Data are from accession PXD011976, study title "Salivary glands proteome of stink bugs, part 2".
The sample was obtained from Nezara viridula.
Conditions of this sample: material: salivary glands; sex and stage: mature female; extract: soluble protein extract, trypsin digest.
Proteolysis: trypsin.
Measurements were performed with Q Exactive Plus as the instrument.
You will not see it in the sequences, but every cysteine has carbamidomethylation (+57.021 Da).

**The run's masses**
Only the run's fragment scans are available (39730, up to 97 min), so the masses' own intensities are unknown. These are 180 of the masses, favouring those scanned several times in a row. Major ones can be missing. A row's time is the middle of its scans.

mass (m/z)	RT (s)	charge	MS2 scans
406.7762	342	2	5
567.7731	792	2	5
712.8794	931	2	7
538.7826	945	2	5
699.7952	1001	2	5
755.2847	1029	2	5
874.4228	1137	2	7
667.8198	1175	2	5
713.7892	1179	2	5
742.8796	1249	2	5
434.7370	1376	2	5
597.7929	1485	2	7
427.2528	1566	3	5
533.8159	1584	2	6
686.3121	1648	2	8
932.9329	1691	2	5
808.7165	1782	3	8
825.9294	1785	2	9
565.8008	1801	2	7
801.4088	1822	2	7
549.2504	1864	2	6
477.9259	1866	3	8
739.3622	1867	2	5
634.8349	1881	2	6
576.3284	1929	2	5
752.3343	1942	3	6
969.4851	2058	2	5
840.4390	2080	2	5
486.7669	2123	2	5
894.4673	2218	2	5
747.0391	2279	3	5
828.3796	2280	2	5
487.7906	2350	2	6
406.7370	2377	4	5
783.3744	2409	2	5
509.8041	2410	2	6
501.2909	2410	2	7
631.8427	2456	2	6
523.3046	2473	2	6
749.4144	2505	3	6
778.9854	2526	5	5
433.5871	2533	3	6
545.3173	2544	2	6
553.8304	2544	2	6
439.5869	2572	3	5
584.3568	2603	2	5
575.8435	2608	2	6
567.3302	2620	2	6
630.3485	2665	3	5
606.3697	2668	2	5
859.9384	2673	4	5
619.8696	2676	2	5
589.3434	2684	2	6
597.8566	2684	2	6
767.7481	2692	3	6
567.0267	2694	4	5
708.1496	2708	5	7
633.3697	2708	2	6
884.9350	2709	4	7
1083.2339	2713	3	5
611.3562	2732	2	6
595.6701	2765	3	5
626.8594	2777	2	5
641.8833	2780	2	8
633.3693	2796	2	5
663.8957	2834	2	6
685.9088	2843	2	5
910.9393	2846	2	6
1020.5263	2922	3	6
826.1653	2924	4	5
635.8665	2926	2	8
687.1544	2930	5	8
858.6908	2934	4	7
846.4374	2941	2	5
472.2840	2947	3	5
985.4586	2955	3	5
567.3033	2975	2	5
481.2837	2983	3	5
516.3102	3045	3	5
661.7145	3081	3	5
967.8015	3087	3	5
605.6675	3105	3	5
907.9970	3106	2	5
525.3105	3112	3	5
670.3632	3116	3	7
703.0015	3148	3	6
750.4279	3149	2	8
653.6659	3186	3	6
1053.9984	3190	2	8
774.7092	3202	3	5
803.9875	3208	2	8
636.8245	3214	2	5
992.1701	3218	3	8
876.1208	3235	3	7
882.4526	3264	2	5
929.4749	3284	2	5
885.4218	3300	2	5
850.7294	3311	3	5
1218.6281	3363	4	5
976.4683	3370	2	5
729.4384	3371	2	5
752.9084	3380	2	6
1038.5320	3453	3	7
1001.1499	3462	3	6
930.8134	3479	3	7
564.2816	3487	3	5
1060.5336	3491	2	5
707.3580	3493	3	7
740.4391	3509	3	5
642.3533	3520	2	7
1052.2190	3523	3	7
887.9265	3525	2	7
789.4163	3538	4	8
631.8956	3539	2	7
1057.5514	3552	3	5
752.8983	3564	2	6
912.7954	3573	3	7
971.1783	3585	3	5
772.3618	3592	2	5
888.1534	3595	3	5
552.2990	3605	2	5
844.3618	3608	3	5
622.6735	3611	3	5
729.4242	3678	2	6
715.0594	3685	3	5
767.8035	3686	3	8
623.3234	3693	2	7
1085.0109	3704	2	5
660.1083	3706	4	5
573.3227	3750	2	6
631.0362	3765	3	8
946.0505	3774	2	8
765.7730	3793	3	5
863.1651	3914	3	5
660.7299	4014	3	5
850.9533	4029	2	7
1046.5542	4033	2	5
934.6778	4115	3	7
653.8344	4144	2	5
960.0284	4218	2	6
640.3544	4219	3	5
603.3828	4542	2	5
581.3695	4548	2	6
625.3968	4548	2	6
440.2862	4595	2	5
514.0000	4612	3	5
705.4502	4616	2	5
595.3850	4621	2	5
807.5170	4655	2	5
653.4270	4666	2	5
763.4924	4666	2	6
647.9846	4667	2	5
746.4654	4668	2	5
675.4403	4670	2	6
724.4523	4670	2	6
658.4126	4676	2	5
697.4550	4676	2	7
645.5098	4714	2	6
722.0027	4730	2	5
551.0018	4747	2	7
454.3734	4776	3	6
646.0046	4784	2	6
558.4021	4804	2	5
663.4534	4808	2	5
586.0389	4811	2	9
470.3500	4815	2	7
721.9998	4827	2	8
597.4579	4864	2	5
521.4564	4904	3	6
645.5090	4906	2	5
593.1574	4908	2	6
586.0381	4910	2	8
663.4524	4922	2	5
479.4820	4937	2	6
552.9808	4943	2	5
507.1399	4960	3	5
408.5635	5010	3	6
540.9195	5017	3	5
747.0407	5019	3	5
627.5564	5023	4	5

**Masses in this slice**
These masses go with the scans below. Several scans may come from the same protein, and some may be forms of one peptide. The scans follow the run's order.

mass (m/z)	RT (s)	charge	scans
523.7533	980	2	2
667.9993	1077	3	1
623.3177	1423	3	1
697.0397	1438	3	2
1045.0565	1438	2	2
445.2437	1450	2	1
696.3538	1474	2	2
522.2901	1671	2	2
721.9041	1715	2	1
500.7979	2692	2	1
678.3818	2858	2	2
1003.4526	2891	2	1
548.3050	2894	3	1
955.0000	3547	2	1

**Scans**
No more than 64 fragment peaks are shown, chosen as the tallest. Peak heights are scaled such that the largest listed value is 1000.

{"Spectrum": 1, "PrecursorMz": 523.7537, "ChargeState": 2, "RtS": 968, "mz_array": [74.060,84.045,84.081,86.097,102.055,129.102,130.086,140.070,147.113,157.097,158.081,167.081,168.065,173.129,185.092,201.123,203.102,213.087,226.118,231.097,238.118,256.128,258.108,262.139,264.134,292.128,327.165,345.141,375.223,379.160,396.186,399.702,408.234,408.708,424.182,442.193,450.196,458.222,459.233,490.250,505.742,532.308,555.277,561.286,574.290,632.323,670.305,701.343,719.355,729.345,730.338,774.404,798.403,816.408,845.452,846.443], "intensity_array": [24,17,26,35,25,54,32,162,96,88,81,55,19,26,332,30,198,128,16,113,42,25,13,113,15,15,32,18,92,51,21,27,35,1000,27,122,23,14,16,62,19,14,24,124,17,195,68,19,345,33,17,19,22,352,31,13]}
Annotated peaks: 147.113 is y1 +K; 262.139 is y2 +D; 375.223 is y3 +I; 490.250 is y4 +D; 561.286 is y5 +A; 632.323 is y6 +A; 719.355 is y7 +S; 816.408 is y8 +P; 408.708 is y8²⁺; 459.233 is y9²⁺ +T; 231.097 is b2 +ET; 129.102 is y1-H2O; 130.086 is y1-NH3; 701.343 is y7-H2O; 798.403 is y8-H2O; 399.702 is y8-H2O²⁺; 213.087 is b2-H2O; 102.055 is a1; 203.102 is a2; 157.097 is internal PS-CO; 167.081 is internal PS-H2O; 185.092 is internal PS; 238.118 is internal PSA-H2O; 256.128 is internal PSA; 258.108 is internal AAD; 327.165 is internal PSAA; 345.141 is internal SAAD; 442.193 is internal PSAAD; 555.277 is internal PSAADI; 74.060 is Imm-T; 84.045 is Imm-E-H2O; 84.081 is Imm-K-NH3; 86.097 is Imm-L/I
Best match: ETPSAADIDK (confidence 0.99)
Source protein: Large ribosomal subunit protein P2 (NEZAVI_LOCUS11317, A0A9P0HH95)

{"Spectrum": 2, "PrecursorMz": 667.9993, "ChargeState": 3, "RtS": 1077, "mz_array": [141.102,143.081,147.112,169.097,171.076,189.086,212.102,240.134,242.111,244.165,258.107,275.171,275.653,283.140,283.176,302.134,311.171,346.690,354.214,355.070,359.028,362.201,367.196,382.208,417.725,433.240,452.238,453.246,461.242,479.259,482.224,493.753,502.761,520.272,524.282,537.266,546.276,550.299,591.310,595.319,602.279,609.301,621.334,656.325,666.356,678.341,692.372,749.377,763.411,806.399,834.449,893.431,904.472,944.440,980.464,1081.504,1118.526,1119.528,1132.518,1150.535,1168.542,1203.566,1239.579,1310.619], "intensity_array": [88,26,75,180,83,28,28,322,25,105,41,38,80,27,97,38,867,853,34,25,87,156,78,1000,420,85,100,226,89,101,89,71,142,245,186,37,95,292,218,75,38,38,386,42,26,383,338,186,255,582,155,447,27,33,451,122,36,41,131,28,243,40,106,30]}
Annotated peaks: no assignments
Best match: no confident match

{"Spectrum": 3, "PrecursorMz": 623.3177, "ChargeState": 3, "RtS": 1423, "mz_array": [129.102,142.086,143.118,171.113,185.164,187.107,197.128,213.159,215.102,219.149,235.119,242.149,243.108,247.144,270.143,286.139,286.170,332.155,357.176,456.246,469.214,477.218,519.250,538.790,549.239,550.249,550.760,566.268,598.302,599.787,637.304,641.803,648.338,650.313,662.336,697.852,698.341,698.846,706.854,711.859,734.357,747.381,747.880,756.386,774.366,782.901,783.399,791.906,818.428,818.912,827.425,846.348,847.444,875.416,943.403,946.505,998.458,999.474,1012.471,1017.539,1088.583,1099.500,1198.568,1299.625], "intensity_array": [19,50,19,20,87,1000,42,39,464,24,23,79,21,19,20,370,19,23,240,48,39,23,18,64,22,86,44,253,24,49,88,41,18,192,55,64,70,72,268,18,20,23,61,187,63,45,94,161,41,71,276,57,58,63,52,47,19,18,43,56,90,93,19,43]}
Annotated peaks: 332.155 is y3 +NQA; 469.214 is y4 +H; 566.268 is y5 +P; 637.304 is y6 +A; 774.366 is y7 +H; 875.416 is y8 +T; 1012.471 is y9 +H; 1099.500 is y10 +S; 550.249 is y10²⁺; 1198.568 is y11 +V; 599.787 is y11²⁺; 1299.625 is y12 +T; 650.313 is y12²⁺; 706.854 is y13²⁺ +L; 756.386 is y14²⁺ +V; 791.906 is y15²⁺ +A; 827.425 is y16²⁺ +A; 215.102 is b2 +DV; 286.139 is b3 +A; 357.176 is b4 +A; 456.246 is b5 +V; 549.239 is y5-NH3; 641.803 is y12-NH3²⁺; 697.852 is y13-H2O²⁺; 698.341 is y13-NH3²⁺; 747.381 is y14-H2O²⁺; 747.880 is y14-NH3²⁺; 782.901 is y15-H2O²⁺; 783.399 is y15-NH3²⁺; 818.428 is y16-H2O²⁺; 818.912 is y16-NH3²⁺; 538.790 is b11-H2O²⁺; 187.107 is a2; 143.118 is internal VA-CO; 171.113 is internal VA; 185.164 is internal VL-CO; 213.159 is internal VL; 235.119 is internal PH; 242.149 is internal VAA; 243.108 is internal NQ; 477.218 is internal PHNQ; 698.846 is y13-NH3²⁺ 13C
Best match: DVAAVLTVSHTHAPHNQA (confidence 0.99)
Source protein: MICOS complex subunit MIC10 (NEZAVI_LOCUS13376, A0A9P0HN03)

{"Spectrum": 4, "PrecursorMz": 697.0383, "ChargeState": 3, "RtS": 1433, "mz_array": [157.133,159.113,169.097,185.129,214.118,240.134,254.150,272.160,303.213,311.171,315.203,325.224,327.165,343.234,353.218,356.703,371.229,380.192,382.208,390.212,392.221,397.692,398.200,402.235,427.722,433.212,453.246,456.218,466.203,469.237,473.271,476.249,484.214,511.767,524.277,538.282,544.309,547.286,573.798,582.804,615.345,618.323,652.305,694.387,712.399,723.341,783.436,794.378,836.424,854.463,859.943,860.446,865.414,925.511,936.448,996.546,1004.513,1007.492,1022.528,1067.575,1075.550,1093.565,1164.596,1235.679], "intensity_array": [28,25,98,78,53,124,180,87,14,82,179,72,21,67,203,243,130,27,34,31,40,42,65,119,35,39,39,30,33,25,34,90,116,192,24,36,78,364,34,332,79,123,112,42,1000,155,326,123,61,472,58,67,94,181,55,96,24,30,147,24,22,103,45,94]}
Annotated peaks: 315.203 is y3 +PAK; 402.235 is y4 +S; 473.271 is y5 +A; 544.309 is y6 +A; 615.345 is y7 +A; 712.399 is y8 +P; 356.703 is y8²⁺; 783.436 is y9 +A; 392.221 is y9²⁺; 925.511 is y11 +AA; 996.546 is y12 +A; 1067.575 is y13 +A; 1235.679 is y15 +PA; 859.943 is y22²⁺; 185.129 is b2 +LA; 272.160 is b3 +S; 371.229 is b4 +V; 1022.528 is b13; 1093.565 is b14 +A; 1164.596 is b15 +A; 694.387 is y8-H2O; 254.150 is b3-H2O; 353.218 is b4-H2O; 836.424 is b11-H2O; 1004.513 is b13-H2O; 1075.550 is b14-H2O; 157.133 is a2; 343.234 is a4; 169.097 is internal AP; 214.118 is internal AAA; 240.134 is internal APA; 311.171 is internal APAA; 327.165 is internal AASP; 382.208 is internal PAAAA; 398.200 is internal PAAAS; 453.246 is internal PAAAAA; 860.446 is y22²⁺ 13C
Best match: LASVPSGGGGAPAAAAAAPAAASPAK (confidence 0.99)
Source protein: Large ribosomal subunit protein P2 (NEZAVI_LOCUS11317, A0A9P0HH95)

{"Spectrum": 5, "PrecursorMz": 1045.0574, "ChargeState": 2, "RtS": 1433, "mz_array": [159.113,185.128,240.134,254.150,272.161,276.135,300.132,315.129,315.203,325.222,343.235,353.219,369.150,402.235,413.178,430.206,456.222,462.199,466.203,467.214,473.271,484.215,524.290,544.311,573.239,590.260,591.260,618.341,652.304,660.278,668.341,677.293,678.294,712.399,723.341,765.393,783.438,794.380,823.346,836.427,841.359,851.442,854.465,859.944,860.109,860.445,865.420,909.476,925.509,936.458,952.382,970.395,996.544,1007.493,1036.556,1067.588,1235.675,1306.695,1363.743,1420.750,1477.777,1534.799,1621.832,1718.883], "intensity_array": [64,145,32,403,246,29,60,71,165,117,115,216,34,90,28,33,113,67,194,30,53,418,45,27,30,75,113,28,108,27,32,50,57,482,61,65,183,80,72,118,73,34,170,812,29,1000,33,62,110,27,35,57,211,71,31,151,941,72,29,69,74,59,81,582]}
Same neutral mass as scan 4, at another charge and at about the same time. Recurring here: scan 4's y6, y8, y9, y11, y12, y13, y15 and y22²⁺.
Annotated peaks: 315.203 is y3 +PAK; 402.235 is y4 +S; 473.271 is y5 +A; 544.311 is y6 +A; 712.399 is y8 +PA; 783.438 is y9 +A; 854.465 is y10 +A; 925.509 is y11 +A; 996.544 is y12 +A; 1067.588 is y13 +A; 1235.675 is y15 +PA; 618.341 is y15²⁺; 1363.743 is y17 +GA; 1420.750 is y18 +G; 1477.777 is y19 +G; 1534.799 is y20 +G; 1621.832 is y21 +S; 1718.883 is y22 +P; 859.944 is y22²⁺; 909.476 is y23²⁺ +V; 185.128 is b2 +LA; 272.161 is b3 +S; 254.150 is b3-H2O; 353.219 is b4-H2O; 765.393 is b10-H2O; 836.427 is b11-H2O; 240.134 is internal APA; 413.178 is internal PSGGGG; 860.445 is y22²⁺ 13C
Best match: LASVPSGGGGAPAAAAAAPAAASPAK (confidence 0.99)
Source protein: Large ribosomal subunit protein P2 (NEZAVI_LOCUS11317, A0A9P0HH95)

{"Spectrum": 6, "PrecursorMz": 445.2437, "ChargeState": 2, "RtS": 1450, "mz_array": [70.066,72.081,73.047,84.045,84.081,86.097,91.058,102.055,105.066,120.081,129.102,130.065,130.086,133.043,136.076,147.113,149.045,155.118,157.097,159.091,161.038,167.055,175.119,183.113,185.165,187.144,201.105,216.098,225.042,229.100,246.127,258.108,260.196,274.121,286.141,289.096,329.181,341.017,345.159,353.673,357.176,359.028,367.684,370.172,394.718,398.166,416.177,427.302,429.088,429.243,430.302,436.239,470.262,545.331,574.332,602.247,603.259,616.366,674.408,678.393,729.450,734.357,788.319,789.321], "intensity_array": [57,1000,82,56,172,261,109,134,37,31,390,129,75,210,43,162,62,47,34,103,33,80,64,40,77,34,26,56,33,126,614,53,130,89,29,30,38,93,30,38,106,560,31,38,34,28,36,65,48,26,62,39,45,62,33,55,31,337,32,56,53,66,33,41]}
Annotated peaks: 147.113 is y1 +K; 260.196 is y2 +I; 430.302 is y4 +AV; 545.331 is y5 +D; 616.366 is y6 +A; 729.450 is y7 +L; 274.121 is b2 +CL; 345.159 is b3 +A; 129.102 is y1-H2O; 130.086 is y1-NH3; 133.043 is a1; 246.127 is a2; 436.239 is prec-H2O²⁺; 258.108 is internal ADA; 286.141 is internal DAV; 357.176 is internal ADAV; 72.081 is Imm-V; 84.081 is Imm-K-NH3; 86.097 is Imm-L/I
Best match: CLADAVIK (confidence 0.99)
Source protein: MICOS complex subunit MIC10 (NEZAVI_LOCUS13376, A0A9P0HN03)

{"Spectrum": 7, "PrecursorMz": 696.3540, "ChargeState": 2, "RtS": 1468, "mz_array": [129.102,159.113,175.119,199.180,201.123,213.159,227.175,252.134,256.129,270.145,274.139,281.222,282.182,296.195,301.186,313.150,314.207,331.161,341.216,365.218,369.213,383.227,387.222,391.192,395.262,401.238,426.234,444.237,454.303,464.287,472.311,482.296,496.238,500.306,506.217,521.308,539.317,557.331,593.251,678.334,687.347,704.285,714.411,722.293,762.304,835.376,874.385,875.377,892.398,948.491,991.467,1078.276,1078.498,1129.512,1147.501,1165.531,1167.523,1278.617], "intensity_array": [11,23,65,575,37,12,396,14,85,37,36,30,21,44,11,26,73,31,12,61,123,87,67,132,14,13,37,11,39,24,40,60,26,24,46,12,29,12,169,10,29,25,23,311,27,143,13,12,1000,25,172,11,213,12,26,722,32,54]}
Annotated peaks: 175.119 is y1 +R; 391.192 is y3 +SE; 506.217 is y4 +D; 593.251 is y5 +S; 722.293 is y6 +E; 835.376 is y7 +I; 892.398 is y8 +G; 991.467 is y9 +V; 496.238 is y9²⁺; 1078.498 is y10 +S; 1165.531 is y11 +S; 1278.617 is y12 +L; 227.175 is b2 +IL; 314.207 is b3 +S; 401.238 is b4 +S; 500.306 is b5 +V; 557.331 is b6 +G; 704.285 is y6-H2O; 874.385 is y8-H2O; 875.377 is y8-NH3; 296.195 is b3-H2O; 383.227 is b4-H2O; 482.296 is b5-H2O; 539.317 is b6-H2O; 199.180 is a2; 472.311 is a5; 687.347 is prec-H2O²⁺; 201.123 is internal LS; 256.129 is internal SSV-H2O; 274.139 is internal SSV; 331.161 is internal SSVG; 387.222 is internal LSSV
Best match: ILSSVGIESDSER (confidence 0.99)
Source protein: Large ribosomal subunit protein P2 (NEZAVI_LOCUS11317, A0A9P0HH95)

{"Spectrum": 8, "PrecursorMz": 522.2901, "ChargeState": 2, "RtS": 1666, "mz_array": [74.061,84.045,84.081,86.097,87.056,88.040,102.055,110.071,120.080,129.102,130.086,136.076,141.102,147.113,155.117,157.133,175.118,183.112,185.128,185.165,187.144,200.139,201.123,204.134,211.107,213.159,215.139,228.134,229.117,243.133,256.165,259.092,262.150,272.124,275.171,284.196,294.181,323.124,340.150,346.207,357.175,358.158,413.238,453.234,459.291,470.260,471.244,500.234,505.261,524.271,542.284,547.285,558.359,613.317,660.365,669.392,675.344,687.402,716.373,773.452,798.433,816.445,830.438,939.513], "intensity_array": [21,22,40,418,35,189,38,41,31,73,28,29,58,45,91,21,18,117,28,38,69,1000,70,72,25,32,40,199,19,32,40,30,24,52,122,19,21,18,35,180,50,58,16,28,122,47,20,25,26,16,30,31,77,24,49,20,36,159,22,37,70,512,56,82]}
Annotated peaks: 147.113 is y1 +K; 204.134 is y2 +G; 275.171 is y3 +A; 346.207 is y4 +A; 459.291 is y5 +I; 558.359 is y6 +V; 687.402 is y7 +E; 816.445 is y8 +E; 228.134 is b2 +NI; 357.175 is b3 +E; 129.102 is y1-H2O; 130.086 is y1-NH3; 669.392 is y7-H2O; 798.433 is y8-H2O; 211.107 is b2-NH3; 340.150 is b3-NH3; 87.056 is a1; 200.139 is a2; 157.133 is internal IA-CO; 185.128 is internal IA; 185.165 is internal VI-CO; 201.123 is internal EV-CO; 213.159 is internal VI; 215.139 is internal IE-CO; 229.117 is internal EV; 243.133 is internal IE; 256.165 is internal IAA; 259.092 is internal EE; 284.196 is internal VIA; 358.158 is internal EEV; 413.238 is internal EVIA; 471.244 is internal IEEV; 84.045 is Imm-E-H2O; 84.081 is Imm-K-NH3; 86.097 is Imm-L/I; 102.055 is Imm-E
Best match: NIEEVIAAGK (confidence 0.99)
Source protein: Large ribosomal subunit protein P2 (NEZAVI_LOCUS11317, A0A9P0HH95)

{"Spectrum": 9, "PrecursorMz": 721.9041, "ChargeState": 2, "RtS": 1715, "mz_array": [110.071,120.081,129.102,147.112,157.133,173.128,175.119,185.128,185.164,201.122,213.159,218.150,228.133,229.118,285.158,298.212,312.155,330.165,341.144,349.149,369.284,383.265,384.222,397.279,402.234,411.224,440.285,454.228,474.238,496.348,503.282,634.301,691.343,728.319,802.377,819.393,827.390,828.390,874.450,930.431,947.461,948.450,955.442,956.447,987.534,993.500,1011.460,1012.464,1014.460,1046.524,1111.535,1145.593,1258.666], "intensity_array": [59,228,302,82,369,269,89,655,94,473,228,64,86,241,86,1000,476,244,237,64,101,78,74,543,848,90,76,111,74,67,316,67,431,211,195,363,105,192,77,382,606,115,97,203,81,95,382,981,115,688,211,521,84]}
Annotated peaks: 147.112 is y1 +K; 218.150 is y2 +A; 402.234 is y4 +PS; 503.282 is y5 +T; 691.343 is y7 +GM; 819.393 is y8 +Q; 947.461 is y9 +Q; 474.238 is y9²⁺; 1046.524 is y10 +V; 1145.593 is y11 +V; 1258.666 is y12 +I; 185.128 is b2 +AI; 298.212 is b3 +I; 397.279 is b4 +V; 496.348 is b5 +V; 129.102 is y1-H2O; 201.122 is y2-NH3; 384.222 is y4-H2O; 802.377 is y8-NH3; 930.431 is y9-NH3; 157.133 is a2; 369.284 is a4; 185.164 is internal IV-CO; 213.159 is internal IV; 228.133 is internal VQ; 440.285 is internal IVVQ
Best match: AIIVVQQGMTPSAK (confidence 0.99)
Source protein: DNA-directed RNA polymerases I, II, and III subunit RPABC1 (NEZAVI_LOCUS15225, A0A9P0MWE9)

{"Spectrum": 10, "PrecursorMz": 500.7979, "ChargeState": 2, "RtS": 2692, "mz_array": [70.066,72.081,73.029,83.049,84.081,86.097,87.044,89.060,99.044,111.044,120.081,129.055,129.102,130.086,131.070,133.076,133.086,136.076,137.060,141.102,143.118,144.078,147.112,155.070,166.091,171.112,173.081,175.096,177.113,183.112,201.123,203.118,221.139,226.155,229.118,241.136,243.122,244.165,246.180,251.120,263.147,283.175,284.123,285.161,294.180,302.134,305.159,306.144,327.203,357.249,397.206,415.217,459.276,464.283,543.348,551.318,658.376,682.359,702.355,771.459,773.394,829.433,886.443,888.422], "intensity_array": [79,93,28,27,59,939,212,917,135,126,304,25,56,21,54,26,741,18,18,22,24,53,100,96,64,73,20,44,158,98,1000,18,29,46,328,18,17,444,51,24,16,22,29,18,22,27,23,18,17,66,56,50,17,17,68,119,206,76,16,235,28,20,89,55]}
Annotated peaks: no assignments
Best match: none found

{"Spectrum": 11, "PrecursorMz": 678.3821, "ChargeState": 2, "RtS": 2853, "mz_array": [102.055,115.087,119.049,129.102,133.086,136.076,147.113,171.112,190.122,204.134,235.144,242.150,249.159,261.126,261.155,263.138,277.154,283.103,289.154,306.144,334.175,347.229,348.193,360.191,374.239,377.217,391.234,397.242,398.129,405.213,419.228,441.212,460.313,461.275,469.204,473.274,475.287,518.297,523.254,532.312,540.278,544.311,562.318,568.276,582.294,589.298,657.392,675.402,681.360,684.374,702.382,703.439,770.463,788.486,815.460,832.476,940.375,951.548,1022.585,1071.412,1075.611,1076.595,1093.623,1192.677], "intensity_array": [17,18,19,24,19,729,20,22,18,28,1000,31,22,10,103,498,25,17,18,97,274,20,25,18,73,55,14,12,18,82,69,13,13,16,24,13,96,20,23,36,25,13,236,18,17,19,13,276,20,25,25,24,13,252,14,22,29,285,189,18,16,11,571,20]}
Annotated peaks: 147.113 is y1 +K; 204.134 is y2 +G; 261.155 is y3 +G; 374.239 is y4 +L; 475.287 is y5 +T; 562.318 is y6 +S; 675.402 is y7 +L; 788.486 is y8 +L; 951.548 is y9 +Y; 1022.585 is y10 +A; 1093.623 is y11 +A; 263.138 is b2 +YV; 334.175 is b3 +A; 405.213 is b4 +A; 568.276 is b5 +Y; 681.360 is b6 +L; 129.102 is y1-H2O; 544.311 is y6-H2O; 657.392 is y7-H2O; 1075.611 is y11-H2O; 1076.595 is y11-NH3; 235.144 is a2; 377.217 is a4; 540.278 is a5; 171.112 is internal VA; 242.150 is internal VAA; 249.159 is internal YL-CO; 277.154 is internal YL; 306.144 is internal AAY; 348.193 is internal AYL; 419.228 is internal AAYL; 461.275 is internal AYLL; 136.076 is Imm-Y
Best match: YVAAYLLSTLGGK (confidence 0.99)
Source protein: Large ribosomal subunit protein P2 (NEZAVI_LOCUS11317, A0A9P0HH95)

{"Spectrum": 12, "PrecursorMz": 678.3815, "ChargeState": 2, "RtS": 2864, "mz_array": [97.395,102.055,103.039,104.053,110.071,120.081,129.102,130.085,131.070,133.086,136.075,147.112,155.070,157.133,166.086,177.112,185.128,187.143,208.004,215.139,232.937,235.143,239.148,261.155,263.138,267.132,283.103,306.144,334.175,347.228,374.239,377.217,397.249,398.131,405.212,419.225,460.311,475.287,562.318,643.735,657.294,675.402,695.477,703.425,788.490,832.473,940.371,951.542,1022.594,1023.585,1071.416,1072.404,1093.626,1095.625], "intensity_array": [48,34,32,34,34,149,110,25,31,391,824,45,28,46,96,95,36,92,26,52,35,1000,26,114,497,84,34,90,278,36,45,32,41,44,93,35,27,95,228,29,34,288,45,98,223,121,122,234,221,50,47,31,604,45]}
The same precursor as scan 11 and at about the same time. Recurring here: scan 11's y4, y5, y6, y7, y8, y9, y10 and y11.
Annotated peaks: 147.112 is y1 +K; 261.155 is y3 +GG; 374.239 is y4 +L; 475.287 is y5 +T; 562.318 is y6 +S; 675.402 is y7 +L; 788.490 is y8 +L; 951.542 is y9 +Y; 1022.594 is y10 +A; 1093.626 is y11 +A; 263.138 is b2 +YV; 334.175 is b3 +A; 405.212 is b4 +A; 129.102 is y1-H2O; 130.085 is y1-NH3; 235.143 is a2; 377.217 is a4; 187.143 is internal TL-CO; 215.139 is internal TL; 306.144 is internal AAY; 419.225 is internal AAYL; 136.075 is Imm-Y
Best match: YVAAYLLSTLGGK (confidence 0.99)
Source protein: Large ribosomal subunit protein P2 (NEZAVI_LOCUS11317, A0A9P0HH95)

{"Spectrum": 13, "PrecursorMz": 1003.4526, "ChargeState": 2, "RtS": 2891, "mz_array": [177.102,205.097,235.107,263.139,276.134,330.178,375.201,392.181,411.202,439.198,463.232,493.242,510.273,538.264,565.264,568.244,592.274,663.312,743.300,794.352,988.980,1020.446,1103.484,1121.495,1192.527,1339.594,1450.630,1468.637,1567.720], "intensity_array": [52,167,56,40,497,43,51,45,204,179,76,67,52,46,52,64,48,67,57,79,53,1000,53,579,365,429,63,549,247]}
Annotated peaks: 463.232 is y4; 592.274 is y5 +E; 663.312 is y6 +A; 794.352 is y7 +M; 1020.446 is y9 +PE; 1121.495 is y10 +T; 1192.527 is y11 +A; 1339.594 is y12 +F; 1468.637 is y13 +E; 1567.720 is y14 +V; 205.097 is b2 +GF; 276.134 is b3 +A; 439.198 is b4 +Y; 538.264 is b5 +V; 1103.484 is y10-H2O; 1450.630 is y13-H2O; 177.102 is a2; 411.202 is a4; 510.273 is a5; 235.107 is internal AY; 263.139 is internal YV; 392.181 is internal YVE
Best match: GFAYVEFATPEMAENAMK (confidence 0.99)
Source protein: RRM domain-containing protein (NEZAVI_LOCUS13555, A0A9P0HNU0)

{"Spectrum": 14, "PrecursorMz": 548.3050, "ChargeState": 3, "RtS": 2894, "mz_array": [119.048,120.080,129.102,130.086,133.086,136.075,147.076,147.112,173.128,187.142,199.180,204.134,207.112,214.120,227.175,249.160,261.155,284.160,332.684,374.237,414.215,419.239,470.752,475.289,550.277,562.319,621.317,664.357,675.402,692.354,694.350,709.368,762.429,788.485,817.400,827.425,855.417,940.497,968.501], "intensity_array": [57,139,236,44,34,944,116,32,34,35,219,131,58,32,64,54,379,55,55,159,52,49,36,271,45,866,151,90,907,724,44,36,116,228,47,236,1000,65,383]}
Relative to scan 11, the neutral mass is about 287.14 Da heavier. Recurring here: scan 11's y1, y2, y3, y4, y5, y6, y7 and y8. Shifted by that mass: scan 11's b2 to 550.277 (b4 here), b3 to 621.317 (b5 here), b4 to 692.354 (b6 here), b5 to 855.417 (b7 here), b6 to 968.501 (b8 here).
Annotated peaks: 147.112 is y1 +K; 204.134 is y2 +G; 261.155 is y3 +G; 374.237 is y4 +L; 475.289 is y5 +T; 562.319 is y6 +S; 675.402 is y7 +L; 788.485 is y8 +L; 550.277 is b4; 621.317 is b5 +A; 692.354 is b6 +A; 855.417 is b7 +Y; 968.501 is b8 +L; 129.102 is y1-H2O; 130.086 is y1-NH3; 664.357 is a6; 827.425 is a7; 199.180 is internal LL-CO; 227.175 is internal LL; 419.239 is internal RYV; 136.075 is Imm-Y
Best match: MRYVAAYLLSTLGGK (confidence 0.99)
Source protein: Large ribosomal subunit protein P2 (NEZAVI_LOCUS11317, A0A9P0HH95)

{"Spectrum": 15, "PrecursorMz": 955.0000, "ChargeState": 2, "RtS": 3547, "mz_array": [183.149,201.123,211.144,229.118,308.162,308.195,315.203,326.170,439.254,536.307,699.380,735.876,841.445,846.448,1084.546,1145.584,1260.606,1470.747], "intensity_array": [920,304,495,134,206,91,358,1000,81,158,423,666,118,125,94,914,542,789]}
Annotated peaks: 315.203 is y3 +PAK; 699.380 is y6 +PTW; 846.448 is y7 +F; 1145.584 is y10 +PAM; 1260.606 is y11 +D; 1470.747 is y13 +PI; 735.876 is y13²⁺; 229.118 is b2 +EV; 326.170 is b3 +P; 439.254 is b4 +L; 536.307 is b5 +P; 308.162 is b3-H2O; 201.123 is a2; 183.149 is internal PL-CO; 211.144 is internal PL; 308.195 is internal PLP
Best match: EVPLPIDPAMFPTWPAK (confidence 0.99)
Source protein: cyclin-dependent kinase (NEZAVI_LOCUS2607, A0A9P0EAM9)

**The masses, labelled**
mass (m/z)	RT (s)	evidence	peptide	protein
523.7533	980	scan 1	ETPSAADIDK	Large ribosomal subunit protein P2 (A0A9P0HH95)
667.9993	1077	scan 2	unlabelled	-
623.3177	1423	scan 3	DVAAVLTVSHTHAPHNQA	MICOS complex subunit MIC10 (A0A9P0HN03)
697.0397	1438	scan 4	LASVPSGGGGAPAAAAAAPAAASPAK	Large ribosomal subunit protein P2 (A0A9P0HH95)
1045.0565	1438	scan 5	LASVPSGGGGAPAAAAAAPAAASPAK	Large ribosomal subunit protein P2 (A0A9P0HH95)
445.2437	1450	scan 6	CLADAVIK	MICOS complex subunit MIC10 (A0A9P0HN03)
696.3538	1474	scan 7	ILSSVGIESDSER	Large ribosomal subunit protein P2 (A0A9P0HH95)
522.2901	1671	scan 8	NIEEVIAAGK	Large ribosomal subunit protein P2 (A0A9P0HH95)
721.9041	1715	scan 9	AIIVVQQGMTPSAK	DNA-directed RNA polymerases I, II, and III subunit RPABC1 (A0A9P0MWE9)
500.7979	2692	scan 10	unlabelled	-
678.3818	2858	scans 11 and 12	YVAAYLLSTLGGK	Large ribosomal subunit protein P2 (A0A9P0HH95)
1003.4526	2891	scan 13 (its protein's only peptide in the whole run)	GFAYVEFATPEMAENAMK	RRM domain-containing protein (A0A9P0HNU0) (rests on one peptide)
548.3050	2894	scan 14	MRYVAAYLLSTLGGK	Large ribosomal subunit protein P2 (A0A9P0HH95)
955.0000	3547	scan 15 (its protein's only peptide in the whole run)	EVPLPIDPAMFPTWPAK	cyclin-dependent kinase (A0A9P0EAM9) (rests on one peptide)

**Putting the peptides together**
- Scans 1, 4, 5, 7, 8, 11, 12 and 14: 6 peptides of Large ribosomal subunit protein P2 (NEZAVI_LOCUS11317, A0A9P0HH95). These scans cover residues 1-38, 50-59 and 62-87 of its 113 residues.
- Scans 3 and 6: 2 peptides of MICOS complex subunit MIC10 (NEZAVI_LOCUS13376, A0A9P0HN03). These scans cover residues 18-25 and 66-83 of its 83 residues.